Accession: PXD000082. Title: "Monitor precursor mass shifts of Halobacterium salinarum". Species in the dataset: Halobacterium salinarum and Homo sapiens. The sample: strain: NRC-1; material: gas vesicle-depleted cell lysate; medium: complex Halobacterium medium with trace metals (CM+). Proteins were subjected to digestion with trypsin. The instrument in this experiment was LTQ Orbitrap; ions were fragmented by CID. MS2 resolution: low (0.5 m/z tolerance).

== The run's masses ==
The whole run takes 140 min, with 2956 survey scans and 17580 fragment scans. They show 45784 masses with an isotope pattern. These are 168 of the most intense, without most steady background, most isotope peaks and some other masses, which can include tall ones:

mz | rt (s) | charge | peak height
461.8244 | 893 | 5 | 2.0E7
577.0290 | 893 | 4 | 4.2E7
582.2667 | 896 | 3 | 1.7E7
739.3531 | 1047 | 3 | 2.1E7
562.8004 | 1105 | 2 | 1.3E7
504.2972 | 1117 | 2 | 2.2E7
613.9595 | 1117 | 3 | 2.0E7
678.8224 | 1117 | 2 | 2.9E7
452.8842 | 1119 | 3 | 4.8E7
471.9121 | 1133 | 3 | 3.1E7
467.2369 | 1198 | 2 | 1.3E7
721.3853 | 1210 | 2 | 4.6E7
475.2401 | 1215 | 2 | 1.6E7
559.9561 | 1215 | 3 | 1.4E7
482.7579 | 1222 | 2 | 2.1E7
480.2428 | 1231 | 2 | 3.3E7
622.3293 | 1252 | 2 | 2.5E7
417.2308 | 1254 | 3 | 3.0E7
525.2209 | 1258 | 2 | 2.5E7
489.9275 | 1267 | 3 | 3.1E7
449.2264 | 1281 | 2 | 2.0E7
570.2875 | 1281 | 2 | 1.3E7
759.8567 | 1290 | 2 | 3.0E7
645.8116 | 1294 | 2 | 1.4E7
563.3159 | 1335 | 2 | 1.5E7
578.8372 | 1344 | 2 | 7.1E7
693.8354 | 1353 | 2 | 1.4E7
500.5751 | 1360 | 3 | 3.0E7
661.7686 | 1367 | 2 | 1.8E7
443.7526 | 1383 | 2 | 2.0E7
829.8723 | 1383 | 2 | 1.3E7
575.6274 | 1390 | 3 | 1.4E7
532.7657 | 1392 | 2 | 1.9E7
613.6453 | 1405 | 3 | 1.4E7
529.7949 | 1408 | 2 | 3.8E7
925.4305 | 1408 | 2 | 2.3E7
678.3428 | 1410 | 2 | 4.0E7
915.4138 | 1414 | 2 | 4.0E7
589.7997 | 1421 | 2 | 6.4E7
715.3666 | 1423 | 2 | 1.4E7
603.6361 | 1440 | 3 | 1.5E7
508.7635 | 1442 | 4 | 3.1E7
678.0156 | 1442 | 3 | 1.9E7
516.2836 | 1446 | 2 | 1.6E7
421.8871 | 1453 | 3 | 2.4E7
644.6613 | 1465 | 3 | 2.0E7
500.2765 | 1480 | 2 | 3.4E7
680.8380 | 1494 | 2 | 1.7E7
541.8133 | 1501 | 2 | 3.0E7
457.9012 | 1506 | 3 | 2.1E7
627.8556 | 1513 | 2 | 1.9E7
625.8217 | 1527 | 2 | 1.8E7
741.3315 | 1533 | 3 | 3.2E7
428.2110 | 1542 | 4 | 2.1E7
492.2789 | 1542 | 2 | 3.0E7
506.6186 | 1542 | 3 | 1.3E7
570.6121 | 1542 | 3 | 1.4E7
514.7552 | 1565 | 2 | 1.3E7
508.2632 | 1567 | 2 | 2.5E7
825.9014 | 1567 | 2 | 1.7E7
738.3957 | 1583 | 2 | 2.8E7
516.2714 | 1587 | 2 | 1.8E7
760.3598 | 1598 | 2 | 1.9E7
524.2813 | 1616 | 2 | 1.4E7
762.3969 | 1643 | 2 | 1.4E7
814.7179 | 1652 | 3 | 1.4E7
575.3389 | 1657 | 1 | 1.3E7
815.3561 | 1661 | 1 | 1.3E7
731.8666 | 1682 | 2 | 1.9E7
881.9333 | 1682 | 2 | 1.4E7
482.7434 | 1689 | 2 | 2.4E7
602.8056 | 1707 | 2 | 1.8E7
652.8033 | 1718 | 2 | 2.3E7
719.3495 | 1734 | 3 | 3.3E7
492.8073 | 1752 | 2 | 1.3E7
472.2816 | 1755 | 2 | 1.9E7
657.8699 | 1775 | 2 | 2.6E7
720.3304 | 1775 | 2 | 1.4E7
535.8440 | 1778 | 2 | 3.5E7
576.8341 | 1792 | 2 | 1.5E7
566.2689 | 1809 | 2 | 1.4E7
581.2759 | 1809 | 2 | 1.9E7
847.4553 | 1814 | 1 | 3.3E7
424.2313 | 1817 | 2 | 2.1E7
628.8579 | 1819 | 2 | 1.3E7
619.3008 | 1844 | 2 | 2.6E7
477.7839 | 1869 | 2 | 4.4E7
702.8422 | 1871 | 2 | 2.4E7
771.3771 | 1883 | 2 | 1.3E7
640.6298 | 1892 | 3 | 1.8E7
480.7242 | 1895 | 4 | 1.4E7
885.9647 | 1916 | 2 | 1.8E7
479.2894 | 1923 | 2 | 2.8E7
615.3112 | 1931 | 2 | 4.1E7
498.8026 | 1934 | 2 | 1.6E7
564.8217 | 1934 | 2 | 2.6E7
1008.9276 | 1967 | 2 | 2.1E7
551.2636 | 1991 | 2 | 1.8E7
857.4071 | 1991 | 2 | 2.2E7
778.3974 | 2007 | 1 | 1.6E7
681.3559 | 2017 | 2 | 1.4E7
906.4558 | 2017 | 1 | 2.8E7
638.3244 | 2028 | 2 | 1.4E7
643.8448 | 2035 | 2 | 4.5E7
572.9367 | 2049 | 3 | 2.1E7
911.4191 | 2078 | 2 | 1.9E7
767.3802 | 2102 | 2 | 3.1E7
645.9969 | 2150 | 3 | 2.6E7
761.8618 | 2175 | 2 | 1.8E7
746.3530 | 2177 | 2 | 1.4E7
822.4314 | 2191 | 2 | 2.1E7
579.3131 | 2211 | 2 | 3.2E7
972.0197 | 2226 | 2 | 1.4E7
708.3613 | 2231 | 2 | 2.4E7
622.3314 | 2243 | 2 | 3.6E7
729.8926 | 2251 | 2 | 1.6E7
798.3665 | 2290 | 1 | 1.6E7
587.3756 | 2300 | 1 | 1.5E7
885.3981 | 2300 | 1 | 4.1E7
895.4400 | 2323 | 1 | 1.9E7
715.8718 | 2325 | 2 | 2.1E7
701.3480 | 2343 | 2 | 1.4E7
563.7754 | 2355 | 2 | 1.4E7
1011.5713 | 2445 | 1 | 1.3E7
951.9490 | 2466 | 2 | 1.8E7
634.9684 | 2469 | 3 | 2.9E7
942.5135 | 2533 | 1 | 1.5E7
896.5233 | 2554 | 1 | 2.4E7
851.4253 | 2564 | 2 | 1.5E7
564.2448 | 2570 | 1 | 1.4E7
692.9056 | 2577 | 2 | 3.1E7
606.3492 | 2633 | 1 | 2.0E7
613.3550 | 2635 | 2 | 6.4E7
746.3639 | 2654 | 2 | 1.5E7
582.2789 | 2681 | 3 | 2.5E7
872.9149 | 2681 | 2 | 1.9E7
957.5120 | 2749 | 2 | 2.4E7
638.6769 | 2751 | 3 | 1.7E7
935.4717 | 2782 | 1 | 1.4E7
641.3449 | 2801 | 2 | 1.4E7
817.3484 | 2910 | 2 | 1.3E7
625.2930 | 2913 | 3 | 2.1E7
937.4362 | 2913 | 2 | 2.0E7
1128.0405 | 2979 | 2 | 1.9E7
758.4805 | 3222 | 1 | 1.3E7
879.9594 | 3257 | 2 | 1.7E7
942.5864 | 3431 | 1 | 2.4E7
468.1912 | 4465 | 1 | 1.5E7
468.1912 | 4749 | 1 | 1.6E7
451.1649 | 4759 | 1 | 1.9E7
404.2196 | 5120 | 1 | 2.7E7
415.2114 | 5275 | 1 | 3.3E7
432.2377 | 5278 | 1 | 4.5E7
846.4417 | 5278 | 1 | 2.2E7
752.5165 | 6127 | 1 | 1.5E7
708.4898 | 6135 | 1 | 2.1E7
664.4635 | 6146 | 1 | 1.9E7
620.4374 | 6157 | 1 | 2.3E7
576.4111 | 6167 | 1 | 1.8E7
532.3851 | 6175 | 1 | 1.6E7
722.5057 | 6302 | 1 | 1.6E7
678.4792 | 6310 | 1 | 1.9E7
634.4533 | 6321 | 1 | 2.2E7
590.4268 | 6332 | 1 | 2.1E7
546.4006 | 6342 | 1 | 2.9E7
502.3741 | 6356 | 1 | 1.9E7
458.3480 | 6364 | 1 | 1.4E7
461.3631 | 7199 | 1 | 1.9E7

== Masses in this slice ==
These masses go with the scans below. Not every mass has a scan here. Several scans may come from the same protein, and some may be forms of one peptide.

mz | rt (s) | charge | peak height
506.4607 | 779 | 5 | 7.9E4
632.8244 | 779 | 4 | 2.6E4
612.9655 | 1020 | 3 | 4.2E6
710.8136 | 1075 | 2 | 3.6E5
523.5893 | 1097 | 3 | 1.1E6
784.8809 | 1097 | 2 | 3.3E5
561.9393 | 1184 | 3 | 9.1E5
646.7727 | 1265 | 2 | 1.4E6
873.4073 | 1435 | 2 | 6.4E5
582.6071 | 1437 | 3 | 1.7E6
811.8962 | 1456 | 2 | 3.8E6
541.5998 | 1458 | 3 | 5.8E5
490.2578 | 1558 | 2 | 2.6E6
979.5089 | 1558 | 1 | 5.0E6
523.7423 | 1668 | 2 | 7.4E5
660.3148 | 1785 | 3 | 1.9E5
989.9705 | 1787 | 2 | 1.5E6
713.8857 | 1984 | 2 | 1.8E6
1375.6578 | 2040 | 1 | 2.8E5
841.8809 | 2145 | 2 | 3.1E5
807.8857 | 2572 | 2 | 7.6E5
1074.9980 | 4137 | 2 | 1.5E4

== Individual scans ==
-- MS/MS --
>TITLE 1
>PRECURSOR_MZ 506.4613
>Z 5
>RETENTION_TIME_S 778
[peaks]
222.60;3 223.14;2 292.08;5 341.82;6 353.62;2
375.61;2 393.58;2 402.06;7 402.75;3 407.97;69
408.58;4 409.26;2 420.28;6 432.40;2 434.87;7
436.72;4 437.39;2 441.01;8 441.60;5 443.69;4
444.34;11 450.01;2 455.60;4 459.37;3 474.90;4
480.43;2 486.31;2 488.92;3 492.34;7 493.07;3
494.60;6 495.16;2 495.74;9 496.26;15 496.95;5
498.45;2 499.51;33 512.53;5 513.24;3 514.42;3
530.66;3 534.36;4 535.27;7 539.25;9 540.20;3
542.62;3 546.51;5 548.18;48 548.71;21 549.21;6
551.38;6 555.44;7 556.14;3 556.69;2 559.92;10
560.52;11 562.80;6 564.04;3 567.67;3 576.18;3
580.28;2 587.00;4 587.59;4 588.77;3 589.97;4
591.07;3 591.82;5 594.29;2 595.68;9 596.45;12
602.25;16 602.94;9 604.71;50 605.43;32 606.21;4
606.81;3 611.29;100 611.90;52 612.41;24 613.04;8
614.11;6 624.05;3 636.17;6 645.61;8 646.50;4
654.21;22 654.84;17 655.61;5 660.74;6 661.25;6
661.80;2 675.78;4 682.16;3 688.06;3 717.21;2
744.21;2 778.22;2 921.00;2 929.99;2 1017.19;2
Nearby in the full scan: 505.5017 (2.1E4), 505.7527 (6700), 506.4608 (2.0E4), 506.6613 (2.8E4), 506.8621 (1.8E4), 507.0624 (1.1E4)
Candidates:
1. YQGHHTDANALVPTHGGTVKPTAR	fairly confident
Assigned peaks:
292.08	b2
407.97	y12+++
444.34	y4
486.31	b4
548.18	b10++ or b15+++
602.25	y12-H2O++ or y18+++
604.71	b11++
611.29	y12++
654.21	b12++ or y6-NH3

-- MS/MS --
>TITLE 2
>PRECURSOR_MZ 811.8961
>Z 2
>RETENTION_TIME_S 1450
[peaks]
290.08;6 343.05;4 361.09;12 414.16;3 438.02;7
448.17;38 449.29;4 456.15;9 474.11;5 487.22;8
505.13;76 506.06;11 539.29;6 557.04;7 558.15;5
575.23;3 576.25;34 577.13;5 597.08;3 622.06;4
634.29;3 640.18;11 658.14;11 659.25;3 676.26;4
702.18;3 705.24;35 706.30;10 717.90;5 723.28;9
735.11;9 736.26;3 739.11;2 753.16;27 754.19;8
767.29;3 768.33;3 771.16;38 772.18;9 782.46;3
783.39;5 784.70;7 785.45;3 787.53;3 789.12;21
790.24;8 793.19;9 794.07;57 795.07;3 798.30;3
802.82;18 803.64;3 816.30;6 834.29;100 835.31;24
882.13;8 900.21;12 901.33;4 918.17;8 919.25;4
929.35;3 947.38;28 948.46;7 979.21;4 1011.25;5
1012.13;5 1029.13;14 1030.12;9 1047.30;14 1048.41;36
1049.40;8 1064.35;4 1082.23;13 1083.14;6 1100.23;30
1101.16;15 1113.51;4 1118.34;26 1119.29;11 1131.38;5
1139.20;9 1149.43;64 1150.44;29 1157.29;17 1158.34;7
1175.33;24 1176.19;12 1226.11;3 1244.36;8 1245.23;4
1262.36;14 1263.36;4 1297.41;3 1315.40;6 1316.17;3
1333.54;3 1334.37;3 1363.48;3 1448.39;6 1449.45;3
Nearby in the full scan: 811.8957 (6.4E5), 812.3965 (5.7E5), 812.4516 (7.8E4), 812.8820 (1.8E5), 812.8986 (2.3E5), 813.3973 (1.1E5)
Candidates:
1. STATITTIEEAGSADR	confident
Assigned peaks:
290.08	y2
361.09	y3 or b4
448.17	y4
449.29	y4 13C
456.15	b5-H2O
487.22	y5-H2O
505.13	y5
506.06	y5 13C
575.23	b6
576.25	y6
577.13	y6 13C
658.14	b7-H2O
659.25	b7-H2O 13C
676.26	b7
705.24	y7
706.30	y7 13C
717.90	y14++
789.12	b8
790.24	b8 13C
802.82	prec-H2O++
816.30	y8-H2O
834.29	y8
835.31	y8 13C
918.17	b9
919.25	b9 13C
929.35	y9-H2O
947.38	y9
948.46	y9 13C
1047.30	b10
1048.41	y10
1049.40	y10 13C
1118.34	b11
1119.29	b11 13C
1131.38	y11-H2O
1149.43	y11
1150.44	y11 13C
1175.33	b12
1176.19	b12 13C
1262.36	y12 or b13
1315.40	b14-H2O
1333.54	b14
1363.48	y13

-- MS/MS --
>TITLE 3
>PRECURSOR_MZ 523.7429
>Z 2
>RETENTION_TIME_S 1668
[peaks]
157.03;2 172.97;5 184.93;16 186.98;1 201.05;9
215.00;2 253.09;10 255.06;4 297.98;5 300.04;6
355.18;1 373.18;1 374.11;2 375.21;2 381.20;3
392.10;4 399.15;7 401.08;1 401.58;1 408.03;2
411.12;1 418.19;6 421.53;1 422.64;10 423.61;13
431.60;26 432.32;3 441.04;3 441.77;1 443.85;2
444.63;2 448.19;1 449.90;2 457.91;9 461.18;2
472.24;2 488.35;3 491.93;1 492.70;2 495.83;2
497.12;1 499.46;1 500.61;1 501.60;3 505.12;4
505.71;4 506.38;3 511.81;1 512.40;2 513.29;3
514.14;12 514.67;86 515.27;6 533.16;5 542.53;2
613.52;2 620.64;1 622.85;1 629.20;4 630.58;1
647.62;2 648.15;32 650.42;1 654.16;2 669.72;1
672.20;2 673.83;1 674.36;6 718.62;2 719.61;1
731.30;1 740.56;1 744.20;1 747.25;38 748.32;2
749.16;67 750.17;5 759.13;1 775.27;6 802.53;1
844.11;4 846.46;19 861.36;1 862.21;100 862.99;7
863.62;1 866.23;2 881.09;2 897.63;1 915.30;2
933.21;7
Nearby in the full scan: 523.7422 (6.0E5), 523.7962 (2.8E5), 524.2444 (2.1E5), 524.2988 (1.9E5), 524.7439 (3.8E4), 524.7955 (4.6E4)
Candidates:
1. LALTDDDHF	confident
Assigned peaks:
157.03	a2
184.93	b2
297.98	b3
381.20	b4-H2O
399.15	b4
418.19	y3
422.64	y7-H2O++
431.60	y7++
514.14	b5
514.67	prec-H2O++
533.16	y4
629.20	b6
648.15	y5
749.16	y6
750.17	y6 13C
862.21	y7
915.30	y8-H2O
933.21	y8

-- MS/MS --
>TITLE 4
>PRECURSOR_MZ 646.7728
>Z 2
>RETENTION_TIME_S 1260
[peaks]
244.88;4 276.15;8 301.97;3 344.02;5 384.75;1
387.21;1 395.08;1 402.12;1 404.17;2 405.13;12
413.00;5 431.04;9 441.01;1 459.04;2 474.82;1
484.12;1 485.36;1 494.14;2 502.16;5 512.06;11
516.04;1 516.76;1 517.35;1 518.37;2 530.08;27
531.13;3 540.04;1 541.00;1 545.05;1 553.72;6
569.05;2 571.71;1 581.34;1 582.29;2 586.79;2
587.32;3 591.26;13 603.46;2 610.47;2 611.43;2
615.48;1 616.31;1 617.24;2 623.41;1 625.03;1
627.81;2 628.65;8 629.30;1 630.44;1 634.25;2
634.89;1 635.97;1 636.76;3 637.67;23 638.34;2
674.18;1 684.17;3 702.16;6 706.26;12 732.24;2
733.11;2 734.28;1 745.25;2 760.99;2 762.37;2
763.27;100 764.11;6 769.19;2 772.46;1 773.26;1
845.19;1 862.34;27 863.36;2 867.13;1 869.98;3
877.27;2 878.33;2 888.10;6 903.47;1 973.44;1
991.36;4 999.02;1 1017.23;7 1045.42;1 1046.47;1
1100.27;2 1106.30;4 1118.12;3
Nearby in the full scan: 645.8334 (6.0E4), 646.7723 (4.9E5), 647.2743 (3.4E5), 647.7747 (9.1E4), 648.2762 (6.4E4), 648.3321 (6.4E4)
Candidates:
1. ADDEVGDWETR	confident
Assigned peaks:
276.15	y2
301.97	b3
405.13	y3
413.00	b4-H2O
431.04	b4
502.16	a5
512.06	b5-H2O
530.08	b5
531.13	b5 13C
553.72	y9++
591.26	y4
637.67	prec-H2O++
684.17	b7-H2O
702.16	b7
706.26	y5
763.27	y6
764.11	y6 13C
862.34	y7
863.36	y7 13C
991.36	y8
1017.23	b9
1106.30	y9

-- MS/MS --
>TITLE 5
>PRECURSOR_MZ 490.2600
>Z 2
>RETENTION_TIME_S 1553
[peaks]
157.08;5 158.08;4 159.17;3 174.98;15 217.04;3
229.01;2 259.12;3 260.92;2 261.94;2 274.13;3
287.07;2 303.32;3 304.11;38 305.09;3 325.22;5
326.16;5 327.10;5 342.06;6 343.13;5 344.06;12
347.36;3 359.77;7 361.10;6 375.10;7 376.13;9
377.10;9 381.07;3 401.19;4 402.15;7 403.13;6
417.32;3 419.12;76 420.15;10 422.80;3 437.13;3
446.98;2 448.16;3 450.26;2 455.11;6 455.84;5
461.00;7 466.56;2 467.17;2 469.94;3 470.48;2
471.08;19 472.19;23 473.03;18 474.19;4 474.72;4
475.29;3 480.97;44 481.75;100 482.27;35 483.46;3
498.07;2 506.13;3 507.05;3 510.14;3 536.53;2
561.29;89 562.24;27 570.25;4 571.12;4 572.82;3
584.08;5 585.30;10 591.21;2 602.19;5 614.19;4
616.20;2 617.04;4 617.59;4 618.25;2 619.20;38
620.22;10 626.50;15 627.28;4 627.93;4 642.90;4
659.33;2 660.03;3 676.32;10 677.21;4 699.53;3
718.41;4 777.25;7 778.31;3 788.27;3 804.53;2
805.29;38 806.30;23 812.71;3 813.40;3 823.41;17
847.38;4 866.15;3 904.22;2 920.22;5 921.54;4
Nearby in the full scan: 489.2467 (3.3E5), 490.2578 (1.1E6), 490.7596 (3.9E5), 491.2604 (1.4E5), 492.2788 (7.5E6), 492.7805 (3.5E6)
Candidates:
1. RFDSLWR	fairly confident
Assigned peaks:
157.08	y1-H2O
174.98	y1
287.07	b2-NH3
304.11	b2
344.06	y2-NH3
361.10	y2
401.19	b3-H2O
402.15	b3-NH3
419.12	b3
420.15	b3 13C
474.19	y3
480.97	prec-H2O++
506.13	b4
561.29	y4
562.24	y4 13C
602.19	b5-NH3
619.20	b5
620.22	b5 13C
676.32	y5
677.21	y5 13C
788.27	b6-NH3
805.29	b6
823.41	y6

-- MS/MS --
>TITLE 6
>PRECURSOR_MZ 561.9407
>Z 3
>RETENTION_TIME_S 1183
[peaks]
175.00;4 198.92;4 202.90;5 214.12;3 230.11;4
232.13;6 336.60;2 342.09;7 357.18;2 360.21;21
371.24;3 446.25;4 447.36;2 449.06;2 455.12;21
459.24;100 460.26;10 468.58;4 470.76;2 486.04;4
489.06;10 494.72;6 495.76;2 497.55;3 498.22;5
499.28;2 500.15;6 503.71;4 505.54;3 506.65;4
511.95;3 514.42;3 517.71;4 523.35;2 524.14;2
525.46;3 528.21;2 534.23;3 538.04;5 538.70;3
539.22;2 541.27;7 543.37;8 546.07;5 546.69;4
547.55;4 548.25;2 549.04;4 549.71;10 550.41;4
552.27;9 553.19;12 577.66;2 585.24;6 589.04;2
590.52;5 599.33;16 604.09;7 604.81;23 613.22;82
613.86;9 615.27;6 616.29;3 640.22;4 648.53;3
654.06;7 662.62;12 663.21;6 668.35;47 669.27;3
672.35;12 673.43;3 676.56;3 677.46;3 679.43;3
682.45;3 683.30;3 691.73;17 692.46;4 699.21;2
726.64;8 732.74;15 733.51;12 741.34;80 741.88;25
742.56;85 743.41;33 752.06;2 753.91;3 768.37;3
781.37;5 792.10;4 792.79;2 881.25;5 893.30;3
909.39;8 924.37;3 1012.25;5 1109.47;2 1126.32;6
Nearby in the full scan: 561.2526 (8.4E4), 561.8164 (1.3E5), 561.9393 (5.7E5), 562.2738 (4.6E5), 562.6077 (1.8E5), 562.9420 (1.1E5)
Candidates:
1. AMVNVHGGDMNVVQGR	confident
Assigned peaks:
232.13	y2
360.21	y3
459.24	y4
460.26	y4 13C
613.22	b12++
662.62	b13++
672.35	y6
673.43	y6 13C
691.73	y13++
732.74	y14-H2O++ or y14-NH3++
741.34	y14++

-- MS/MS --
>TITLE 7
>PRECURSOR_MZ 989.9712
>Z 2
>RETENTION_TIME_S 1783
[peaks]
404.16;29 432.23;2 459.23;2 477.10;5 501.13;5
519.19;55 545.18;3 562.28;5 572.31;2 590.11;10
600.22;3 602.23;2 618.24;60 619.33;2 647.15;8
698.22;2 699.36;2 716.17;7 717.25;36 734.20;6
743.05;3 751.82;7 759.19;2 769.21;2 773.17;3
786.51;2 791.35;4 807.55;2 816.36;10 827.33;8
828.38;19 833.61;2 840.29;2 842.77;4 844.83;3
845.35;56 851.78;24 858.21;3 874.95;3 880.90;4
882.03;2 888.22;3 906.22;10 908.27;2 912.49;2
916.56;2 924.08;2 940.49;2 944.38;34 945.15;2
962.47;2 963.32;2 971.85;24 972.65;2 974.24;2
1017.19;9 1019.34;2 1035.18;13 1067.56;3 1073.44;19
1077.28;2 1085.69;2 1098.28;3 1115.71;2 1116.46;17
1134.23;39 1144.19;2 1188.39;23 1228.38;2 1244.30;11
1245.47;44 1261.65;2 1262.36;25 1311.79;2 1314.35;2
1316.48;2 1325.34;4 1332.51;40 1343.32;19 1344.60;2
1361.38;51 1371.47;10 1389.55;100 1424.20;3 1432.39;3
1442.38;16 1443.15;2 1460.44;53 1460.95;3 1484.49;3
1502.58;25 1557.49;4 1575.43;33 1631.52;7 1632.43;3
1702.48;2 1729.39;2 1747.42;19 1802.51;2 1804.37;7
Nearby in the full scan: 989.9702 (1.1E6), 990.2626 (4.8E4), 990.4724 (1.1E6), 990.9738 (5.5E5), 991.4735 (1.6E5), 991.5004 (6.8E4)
Candidates:
1. YLAELGSGDEVQVVDGDGR	confident
Assigned peaks:
404.16	y4
459.23	b4-H2O
477.10	b4
501.13	y5-H2O
519.19	y5
562.28	a5
572.31	b5-H2O
590.11	b5
600.22	y6-H2O
618.24	y6
647.15	b6
716.17	b7-H2O
717.25	y7
734.20	b7
751.82	y15++
773.17	b8-H2O
791.35	b8
816.36	y16++
827.33	y8-H2O
828.38	y8-NH3
845.35	y8
851.78	y17++
888.22	b9-H2O
906.22	b9
944.38	y9
1017.19	b10-H2O
1035.18	b10
1073.44	y10
1116.46	b11-H2O
1134.23	b11
1188.39	y11
1244.30	b12-H2O
1245.47	y12
1262.36	b12
1314.35	y13-H2O
1332.51	y13
1344.60	b13-NH3
1361.38	b13
1371.47	y14-H2O
1389.55	y14
1460.44	b14
1484.49	y15-H2O
1502.58	y15
1575.43	b15
1631.52	y16
1632.43	y16 13C
1747.42	b17

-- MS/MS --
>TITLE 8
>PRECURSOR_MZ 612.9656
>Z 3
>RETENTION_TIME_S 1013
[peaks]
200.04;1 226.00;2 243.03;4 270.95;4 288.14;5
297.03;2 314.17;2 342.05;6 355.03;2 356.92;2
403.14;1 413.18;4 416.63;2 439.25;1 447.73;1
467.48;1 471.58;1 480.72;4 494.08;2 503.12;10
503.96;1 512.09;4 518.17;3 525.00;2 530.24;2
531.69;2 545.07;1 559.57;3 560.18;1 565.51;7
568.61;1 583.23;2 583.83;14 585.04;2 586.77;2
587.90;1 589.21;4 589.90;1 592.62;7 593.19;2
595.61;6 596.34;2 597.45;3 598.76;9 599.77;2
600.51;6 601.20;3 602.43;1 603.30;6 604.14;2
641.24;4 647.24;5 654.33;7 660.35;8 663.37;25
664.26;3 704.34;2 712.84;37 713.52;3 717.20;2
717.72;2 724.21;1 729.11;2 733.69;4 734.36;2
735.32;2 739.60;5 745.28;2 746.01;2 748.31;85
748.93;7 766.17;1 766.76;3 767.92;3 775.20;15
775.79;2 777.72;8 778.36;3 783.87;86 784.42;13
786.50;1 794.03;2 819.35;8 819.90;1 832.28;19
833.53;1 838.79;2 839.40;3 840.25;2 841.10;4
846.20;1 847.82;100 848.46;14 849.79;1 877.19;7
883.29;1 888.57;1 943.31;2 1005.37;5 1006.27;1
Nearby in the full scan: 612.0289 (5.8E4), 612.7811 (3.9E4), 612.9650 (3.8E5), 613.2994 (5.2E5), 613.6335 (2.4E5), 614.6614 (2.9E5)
Candidates: unknown

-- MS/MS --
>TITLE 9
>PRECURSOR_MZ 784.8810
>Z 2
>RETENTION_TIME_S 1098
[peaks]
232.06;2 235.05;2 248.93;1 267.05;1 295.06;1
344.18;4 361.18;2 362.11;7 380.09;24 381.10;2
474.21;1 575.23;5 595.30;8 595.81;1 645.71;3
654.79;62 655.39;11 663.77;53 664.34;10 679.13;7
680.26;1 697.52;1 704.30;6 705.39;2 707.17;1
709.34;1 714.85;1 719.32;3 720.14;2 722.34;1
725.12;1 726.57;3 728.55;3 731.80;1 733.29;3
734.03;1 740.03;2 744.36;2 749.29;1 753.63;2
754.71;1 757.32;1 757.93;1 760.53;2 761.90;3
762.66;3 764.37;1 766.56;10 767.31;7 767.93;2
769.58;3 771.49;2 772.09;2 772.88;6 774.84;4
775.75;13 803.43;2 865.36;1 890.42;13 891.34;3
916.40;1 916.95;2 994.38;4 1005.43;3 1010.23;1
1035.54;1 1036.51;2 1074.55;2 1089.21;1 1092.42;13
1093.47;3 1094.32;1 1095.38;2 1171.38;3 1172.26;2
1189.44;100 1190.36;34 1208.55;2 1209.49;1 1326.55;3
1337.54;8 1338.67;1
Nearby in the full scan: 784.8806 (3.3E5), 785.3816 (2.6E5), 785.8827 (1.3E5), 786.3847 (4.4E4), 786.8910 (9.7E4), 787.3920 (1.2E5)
Candidates:
1. IEHPSDSVETLEGR	confident
Assigned peaks:
344.18	y3-NH3
362.11	b3-H2O
380.09	b3
381.10	b3 13C
575.23	y5
595.30	y11++
654.79	y12-H2O++
663.77	y12++
679.13	b6
680.26	b6 13C
704.30	y6
705.39	y6 13C
719.32	y13-H2O++
775.75	prec-H2O++
890.42	y8
891.34	y8 13C
994.38	b9
1005.43	y9
1074.55	y10-H2O
1092.42	y10
1093.47	y10 13C
1189.44	y11
1190.36	y11 13C
1326.55	y12
1337.54	b12
1338.67	b12 13C

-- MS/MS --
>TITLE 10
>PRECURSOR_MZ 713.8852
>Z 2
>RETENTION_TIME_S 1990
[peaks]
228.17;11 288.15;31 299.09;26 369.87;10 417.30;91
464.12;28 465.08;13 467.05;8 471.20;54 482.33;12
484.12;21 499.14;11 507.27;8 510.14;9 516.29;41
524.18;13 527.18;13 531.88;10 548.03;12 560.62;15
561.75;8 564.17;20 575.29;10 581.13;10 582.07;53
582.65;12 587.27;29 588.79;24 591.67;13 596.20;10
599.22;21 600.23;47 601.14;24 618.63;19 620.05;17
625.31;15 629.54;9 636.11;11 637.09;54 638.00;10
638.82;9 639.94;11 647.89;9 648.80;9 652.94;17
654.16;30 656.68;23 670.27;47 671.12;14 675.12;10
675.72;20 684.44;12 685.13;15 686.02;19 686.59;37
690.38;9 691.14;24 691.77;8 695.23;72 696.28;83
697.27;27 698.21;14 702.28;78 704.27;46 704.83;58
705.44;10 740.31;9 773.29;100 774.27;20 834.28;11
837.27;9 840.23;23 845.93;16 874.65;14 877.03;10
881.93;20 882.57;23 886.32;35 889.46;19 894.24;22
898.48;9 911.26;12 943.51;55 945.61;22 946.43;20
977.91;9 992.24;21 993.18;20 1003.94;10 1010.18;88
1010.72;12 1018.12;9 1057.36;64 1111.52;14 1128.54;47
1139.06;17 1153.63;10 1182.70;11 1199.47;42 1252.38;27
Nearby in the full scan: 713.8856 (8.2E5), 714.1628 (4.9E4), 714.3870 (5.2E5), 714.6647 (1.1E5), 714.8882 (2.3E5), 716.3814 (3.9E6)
Candidates:
1. NLAANGLADAVELR	confident
Assigned peaks:
228.17	b2
288.15	y2
299.09	b3
417.30	y3
467.05	b5-NH3
484.12	b5
516.29	y4
524.18	b6-NH3
587.27	y5
600.23	y12++
654.16	b7
702.28	y6
704.83	prec-H2O++
773.29	y7
774.27	y7 13C
840.23	b9
886.32	y8
894.24	b10-NH3
911.26	b10
943.51	y9
1057.36	y10
1111.52	y11-NH3 or a12
1128.54	y11
1199.47	y12

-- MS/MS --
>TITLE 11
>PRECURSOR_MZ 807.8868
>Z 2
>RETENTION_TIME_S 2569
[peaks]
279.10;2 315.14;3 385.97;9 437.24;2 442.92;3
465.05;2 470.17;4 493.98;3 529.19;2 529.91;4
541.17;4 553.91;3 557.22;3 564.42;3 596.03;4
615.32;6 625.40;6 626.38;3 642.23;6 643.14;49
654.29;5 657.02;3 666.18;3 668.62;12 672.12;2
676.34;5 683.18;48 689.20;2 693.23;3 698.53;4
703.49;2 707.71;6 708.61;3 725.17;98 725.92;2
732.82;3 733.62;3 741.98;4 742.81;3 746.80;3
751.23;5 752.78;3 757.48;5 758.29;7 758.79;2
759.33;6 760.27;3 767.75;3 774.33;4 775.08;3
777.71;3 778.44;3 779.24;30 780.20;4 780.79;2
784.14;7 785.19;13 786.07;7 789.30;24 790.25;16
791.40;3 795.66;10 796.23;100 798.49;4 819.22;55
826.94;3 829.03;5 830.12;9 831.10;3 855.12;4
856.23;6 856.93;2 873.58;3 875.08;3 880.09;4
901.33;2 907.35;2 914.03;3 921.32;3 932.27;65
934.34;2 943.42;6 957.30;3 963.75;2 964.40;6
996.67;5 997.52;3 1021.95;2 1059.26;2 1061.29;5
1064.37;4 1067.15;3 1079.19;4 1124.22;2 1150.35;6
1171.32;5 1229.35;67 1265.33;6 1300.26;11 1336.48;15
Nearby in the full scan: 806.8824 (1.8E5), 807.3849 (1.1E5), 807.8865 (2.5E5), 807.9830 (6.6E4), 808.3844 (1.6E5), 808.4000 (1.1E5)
Candidates:
1. NAEAPAELPADADALF	confident
Assigned peaks:
279.10	y2
385.97	b4
666.18	b7-NH3
683.18	b7
779.24	b8-NH3
780.20	b8-NH3 13C
796.23	b8
819.22	y8
932.27	y9
964.40	b10
1150.35	b12
1229.35	y12
1265.33	b13
1336.48	b14

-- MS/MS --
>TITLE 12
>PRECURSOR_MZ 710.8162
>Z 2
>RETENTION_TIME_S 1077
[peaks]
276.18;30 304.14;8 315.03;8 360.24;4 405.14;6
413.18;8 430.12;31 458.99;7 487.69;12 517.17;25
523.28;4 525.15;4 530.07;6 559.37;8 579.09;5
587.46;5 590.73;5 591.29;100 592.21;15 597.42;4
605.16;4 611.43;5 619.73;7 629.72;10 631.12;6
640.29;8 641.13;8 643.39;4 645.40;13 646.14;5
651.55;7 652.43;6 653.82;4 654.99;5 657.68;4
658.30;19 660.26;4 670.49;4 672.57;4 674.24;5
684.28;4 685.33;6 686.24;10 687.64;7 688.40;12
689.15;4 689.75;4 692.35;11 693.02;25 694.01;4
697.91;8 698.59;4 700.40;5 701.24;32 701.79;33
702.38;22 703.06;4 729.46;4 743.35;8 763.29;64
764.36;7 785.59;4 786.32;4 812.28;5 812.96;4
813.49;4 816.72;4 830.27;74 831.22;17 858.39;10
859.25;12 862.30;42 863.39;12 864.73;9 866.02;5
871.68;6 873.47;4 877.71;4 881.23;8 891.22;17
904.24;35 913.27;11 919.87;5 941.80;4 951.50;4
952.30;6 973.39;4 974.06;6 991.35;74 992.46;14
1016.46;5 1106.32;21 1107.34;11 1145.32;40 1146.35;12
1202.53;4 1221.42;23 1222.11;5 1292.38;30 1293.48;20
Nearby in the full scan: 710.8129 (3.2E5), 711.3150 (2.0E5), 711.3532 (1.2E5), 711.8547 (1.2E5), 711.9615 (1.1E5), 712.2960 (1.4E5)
Against scan 4, the neutral mass is about 128.09 Da heavier. The peaks in common include that scan's y2, y3, y4, y6, y7, y8 and y9. Moved by the same mass: that scan's b3 to 430.12 (b4 here), b5 to 658.30 (b6 here), b7 to 830.27 (b8 here), b9 to 1145.32 (b10 here).
Candidates:
1. KADDEVGDWETR	fairly confident
Assigned peaks:
276.18	y2
315.03	b3
405.14	y3
413.18	b4-NH3
430.12	b4
591.29	y4
592.21	y4 13C
640.29	b6-H2O
658.30	b6
701.79	prec-H2O++
763.29	y6
764.36	y6 13C
812.28	b8-H2O
830.27	b8
831.22	b8 13C
862.30	y7
863.39	y7 13C
973.39	y8-H2O
991.35	y8
992.46	y8 13C
1016.46	b9
1106.32	y9
1107.34	y9 13C
1145.32	b10
1146.35	b10 13C
1221.42	y10
1292.38	y11
1293.48	y11 13C

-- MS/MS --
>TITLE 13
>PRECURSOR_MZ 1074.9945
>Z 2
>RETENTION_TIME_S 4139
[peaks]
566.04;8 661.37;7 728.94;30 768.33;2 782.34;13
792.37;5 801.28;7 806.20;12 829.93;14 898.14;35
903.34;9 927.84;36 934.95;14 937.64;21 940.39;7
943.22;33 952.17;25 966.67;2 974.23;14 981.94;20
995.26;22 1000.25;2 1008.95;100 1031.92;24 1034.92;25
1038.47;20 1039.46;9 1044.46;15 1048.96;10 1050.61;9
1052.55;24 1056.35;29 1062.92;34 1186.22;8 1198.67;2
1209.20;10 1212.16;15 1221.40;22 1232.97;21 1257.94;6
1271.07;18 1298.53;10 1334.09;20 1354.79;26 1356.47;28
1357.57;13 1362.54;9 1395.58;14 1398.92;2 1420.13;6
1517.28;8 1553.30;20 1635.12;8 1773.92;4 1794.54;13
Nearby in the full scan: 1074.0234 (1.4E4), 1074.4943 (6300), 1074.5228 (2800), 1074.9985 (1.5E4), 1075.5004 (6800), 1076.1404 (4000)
Candidates: no reliable match

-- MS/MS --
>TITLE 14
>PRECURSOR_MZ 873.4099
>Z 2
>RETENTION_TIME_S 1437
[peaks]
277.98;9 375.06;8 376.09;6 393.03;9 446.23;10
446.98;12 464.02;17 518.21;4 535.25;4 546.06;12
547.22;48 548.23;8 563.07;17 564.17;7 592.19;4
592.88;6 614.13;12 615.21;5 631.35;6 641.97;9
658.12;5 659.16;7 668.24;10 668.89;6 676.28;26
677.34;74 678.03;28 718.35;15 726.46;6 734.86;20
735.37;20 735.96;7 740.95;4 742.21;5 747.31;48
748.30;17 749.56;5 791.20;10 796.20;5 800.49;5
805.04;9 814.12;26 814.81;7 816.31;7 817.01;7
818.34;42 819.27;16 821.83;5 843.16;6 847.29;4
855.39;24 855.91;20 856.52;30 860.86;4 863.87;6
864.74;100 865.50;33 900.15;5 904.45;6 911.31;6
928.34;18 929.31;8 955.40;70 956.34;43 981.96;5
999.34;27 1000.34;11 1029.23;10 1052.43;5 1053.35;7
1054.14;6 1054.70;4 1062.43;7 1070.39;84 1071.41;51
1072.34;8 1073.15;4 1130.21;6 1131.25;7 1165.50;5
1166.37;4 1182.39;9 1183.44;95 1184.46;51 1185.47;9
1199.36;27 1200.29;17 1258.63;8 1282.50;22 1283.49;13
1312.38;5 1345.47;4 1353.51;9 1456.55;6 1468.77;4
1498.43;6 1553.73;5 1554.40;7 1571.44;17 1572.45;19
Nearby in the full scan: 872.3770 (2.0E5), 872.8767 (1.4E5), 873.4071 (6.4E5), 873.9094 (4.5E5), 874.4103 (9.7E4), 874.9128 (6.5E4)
Candidates:
1. NYDAVLDHAAETGVDR	confident
Assigned peaks:
277.98	b2
375.06	b3-H2O
393.03	b3
446.23	y4
446.98	b4-NH3
464.02	b4
535.25	a5
546.06	b5-NH3
547.22	y5
548.23	y5 13C
563.07	b5
564.17	b5 13C
592.19	y11++
641.97	y12++ or b12-H2O++
668.24	y13-H2O++
676.28	y6 or b6
677.34	y13++
734.86	y14++
747.31	y7
748.30	y7 13C
791.20	b7
816.31	y15++
818.34	y8
819.27	y8 13C
864.74	prec-H2O++
911.31	b8-NH3
928.34	b8
929.31	b8 13C
955.40	y9
956.34	y9 13C
999.34	b9
1000.34	b9 13C
1070.39	y10
1071.41	y10 13C
1165.50	y11-H2O
1166.37	y11-H2O 13C
1182.39	b11-NH3
1183.44	y11
1184.46	y11 13C
1199.36	b11
1200.29	b11 13C
1282.50	y12 or b12-H2O
1353.51	y13
1456.55	b14
1468.77	y14
1553.73	b15-H2O

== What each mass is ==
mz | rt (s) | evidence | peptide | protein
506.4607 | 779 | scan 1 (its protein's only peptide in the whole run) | YQGHHTDANALVPTHGGTVKPTAR | glpB (rests on one peptide)
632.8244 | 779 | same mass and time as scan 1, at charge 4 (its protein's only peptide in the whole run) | YQGHHTDANALVPTHGGTVKPTAR | glpB (rests on one peptide)
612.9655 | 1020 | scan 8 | no label | -
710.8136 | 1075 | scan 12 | KADDEVGDWETR | aroB'
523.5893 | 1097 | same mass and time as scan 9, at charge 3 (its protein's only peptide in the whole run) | IEHPSDSVETLEGR | Small CPxCG-related zinc finger protein (Q9HHD7) (rests on one peptide)
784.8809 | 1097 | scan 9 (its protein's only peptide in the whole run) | IEHPSDSVETLEGR | Small CPxCG-related zinc finger protein (Q9HHD7) (rests on one peptide)
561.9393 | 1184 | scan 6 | AMVNVHGGDMNVVQGR | thrC2
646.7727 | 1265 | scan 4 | ADDEVGDWETR | aroB'
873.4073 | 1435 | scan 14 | NYDAVLDHAAETGVDR | cbiT
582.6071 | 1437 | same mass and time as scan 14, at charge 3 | NYDAVLDHAAETGVDR | cbiT
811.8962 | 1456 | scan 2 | STATITTIEEAGSADR | aroB'
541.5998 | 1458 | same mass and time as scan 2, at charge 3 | STATITTIEEAGSADR | aroB'
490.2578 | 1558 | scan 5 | RFDSLWR | thrC2
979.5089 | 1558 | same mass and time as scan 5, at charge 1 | RFDSLWR | thrC2
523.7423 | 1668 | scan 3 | LALTDDDHF | cbiT
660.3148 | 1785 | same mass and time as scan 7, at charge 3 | YLAELGSGDEVQVVDGDGR | aroB'
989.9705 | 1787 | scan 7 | YLAELGSGDEVQVVDGDGR | aroB'
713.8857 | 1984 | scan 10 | NLAANGLADAVELR | cbiT
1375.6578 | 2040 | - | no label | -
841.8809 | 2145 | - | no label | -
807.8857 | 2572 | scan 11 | NAEAPAELPADADALF | cbiT
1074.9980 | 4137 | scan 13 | no label | -

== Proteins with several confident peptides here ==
- Scans 2, 4, 7 and 12: 4 peptides of 3-dehydroquinate synthase (aroB', Q9HSB6). These scans cover residues 8-19, 211-226 and 288-306 of its 387 residues.
- Scans 3, 10, 11 and 14: 4 peptides of Probable cobalt-precorrin-6B C(15)-methyltransferase (decarboxylating) (cbiT, Q9HPN4). These scans cover residues 27-35, 72-101 and 107-122 of its 187 residues.
- Scans 5 and 6: 2 peptides of Threonine synthase (thrC2, Q9HRU4). These scans cover residues 55-61 and 168-183 of its 398 residues.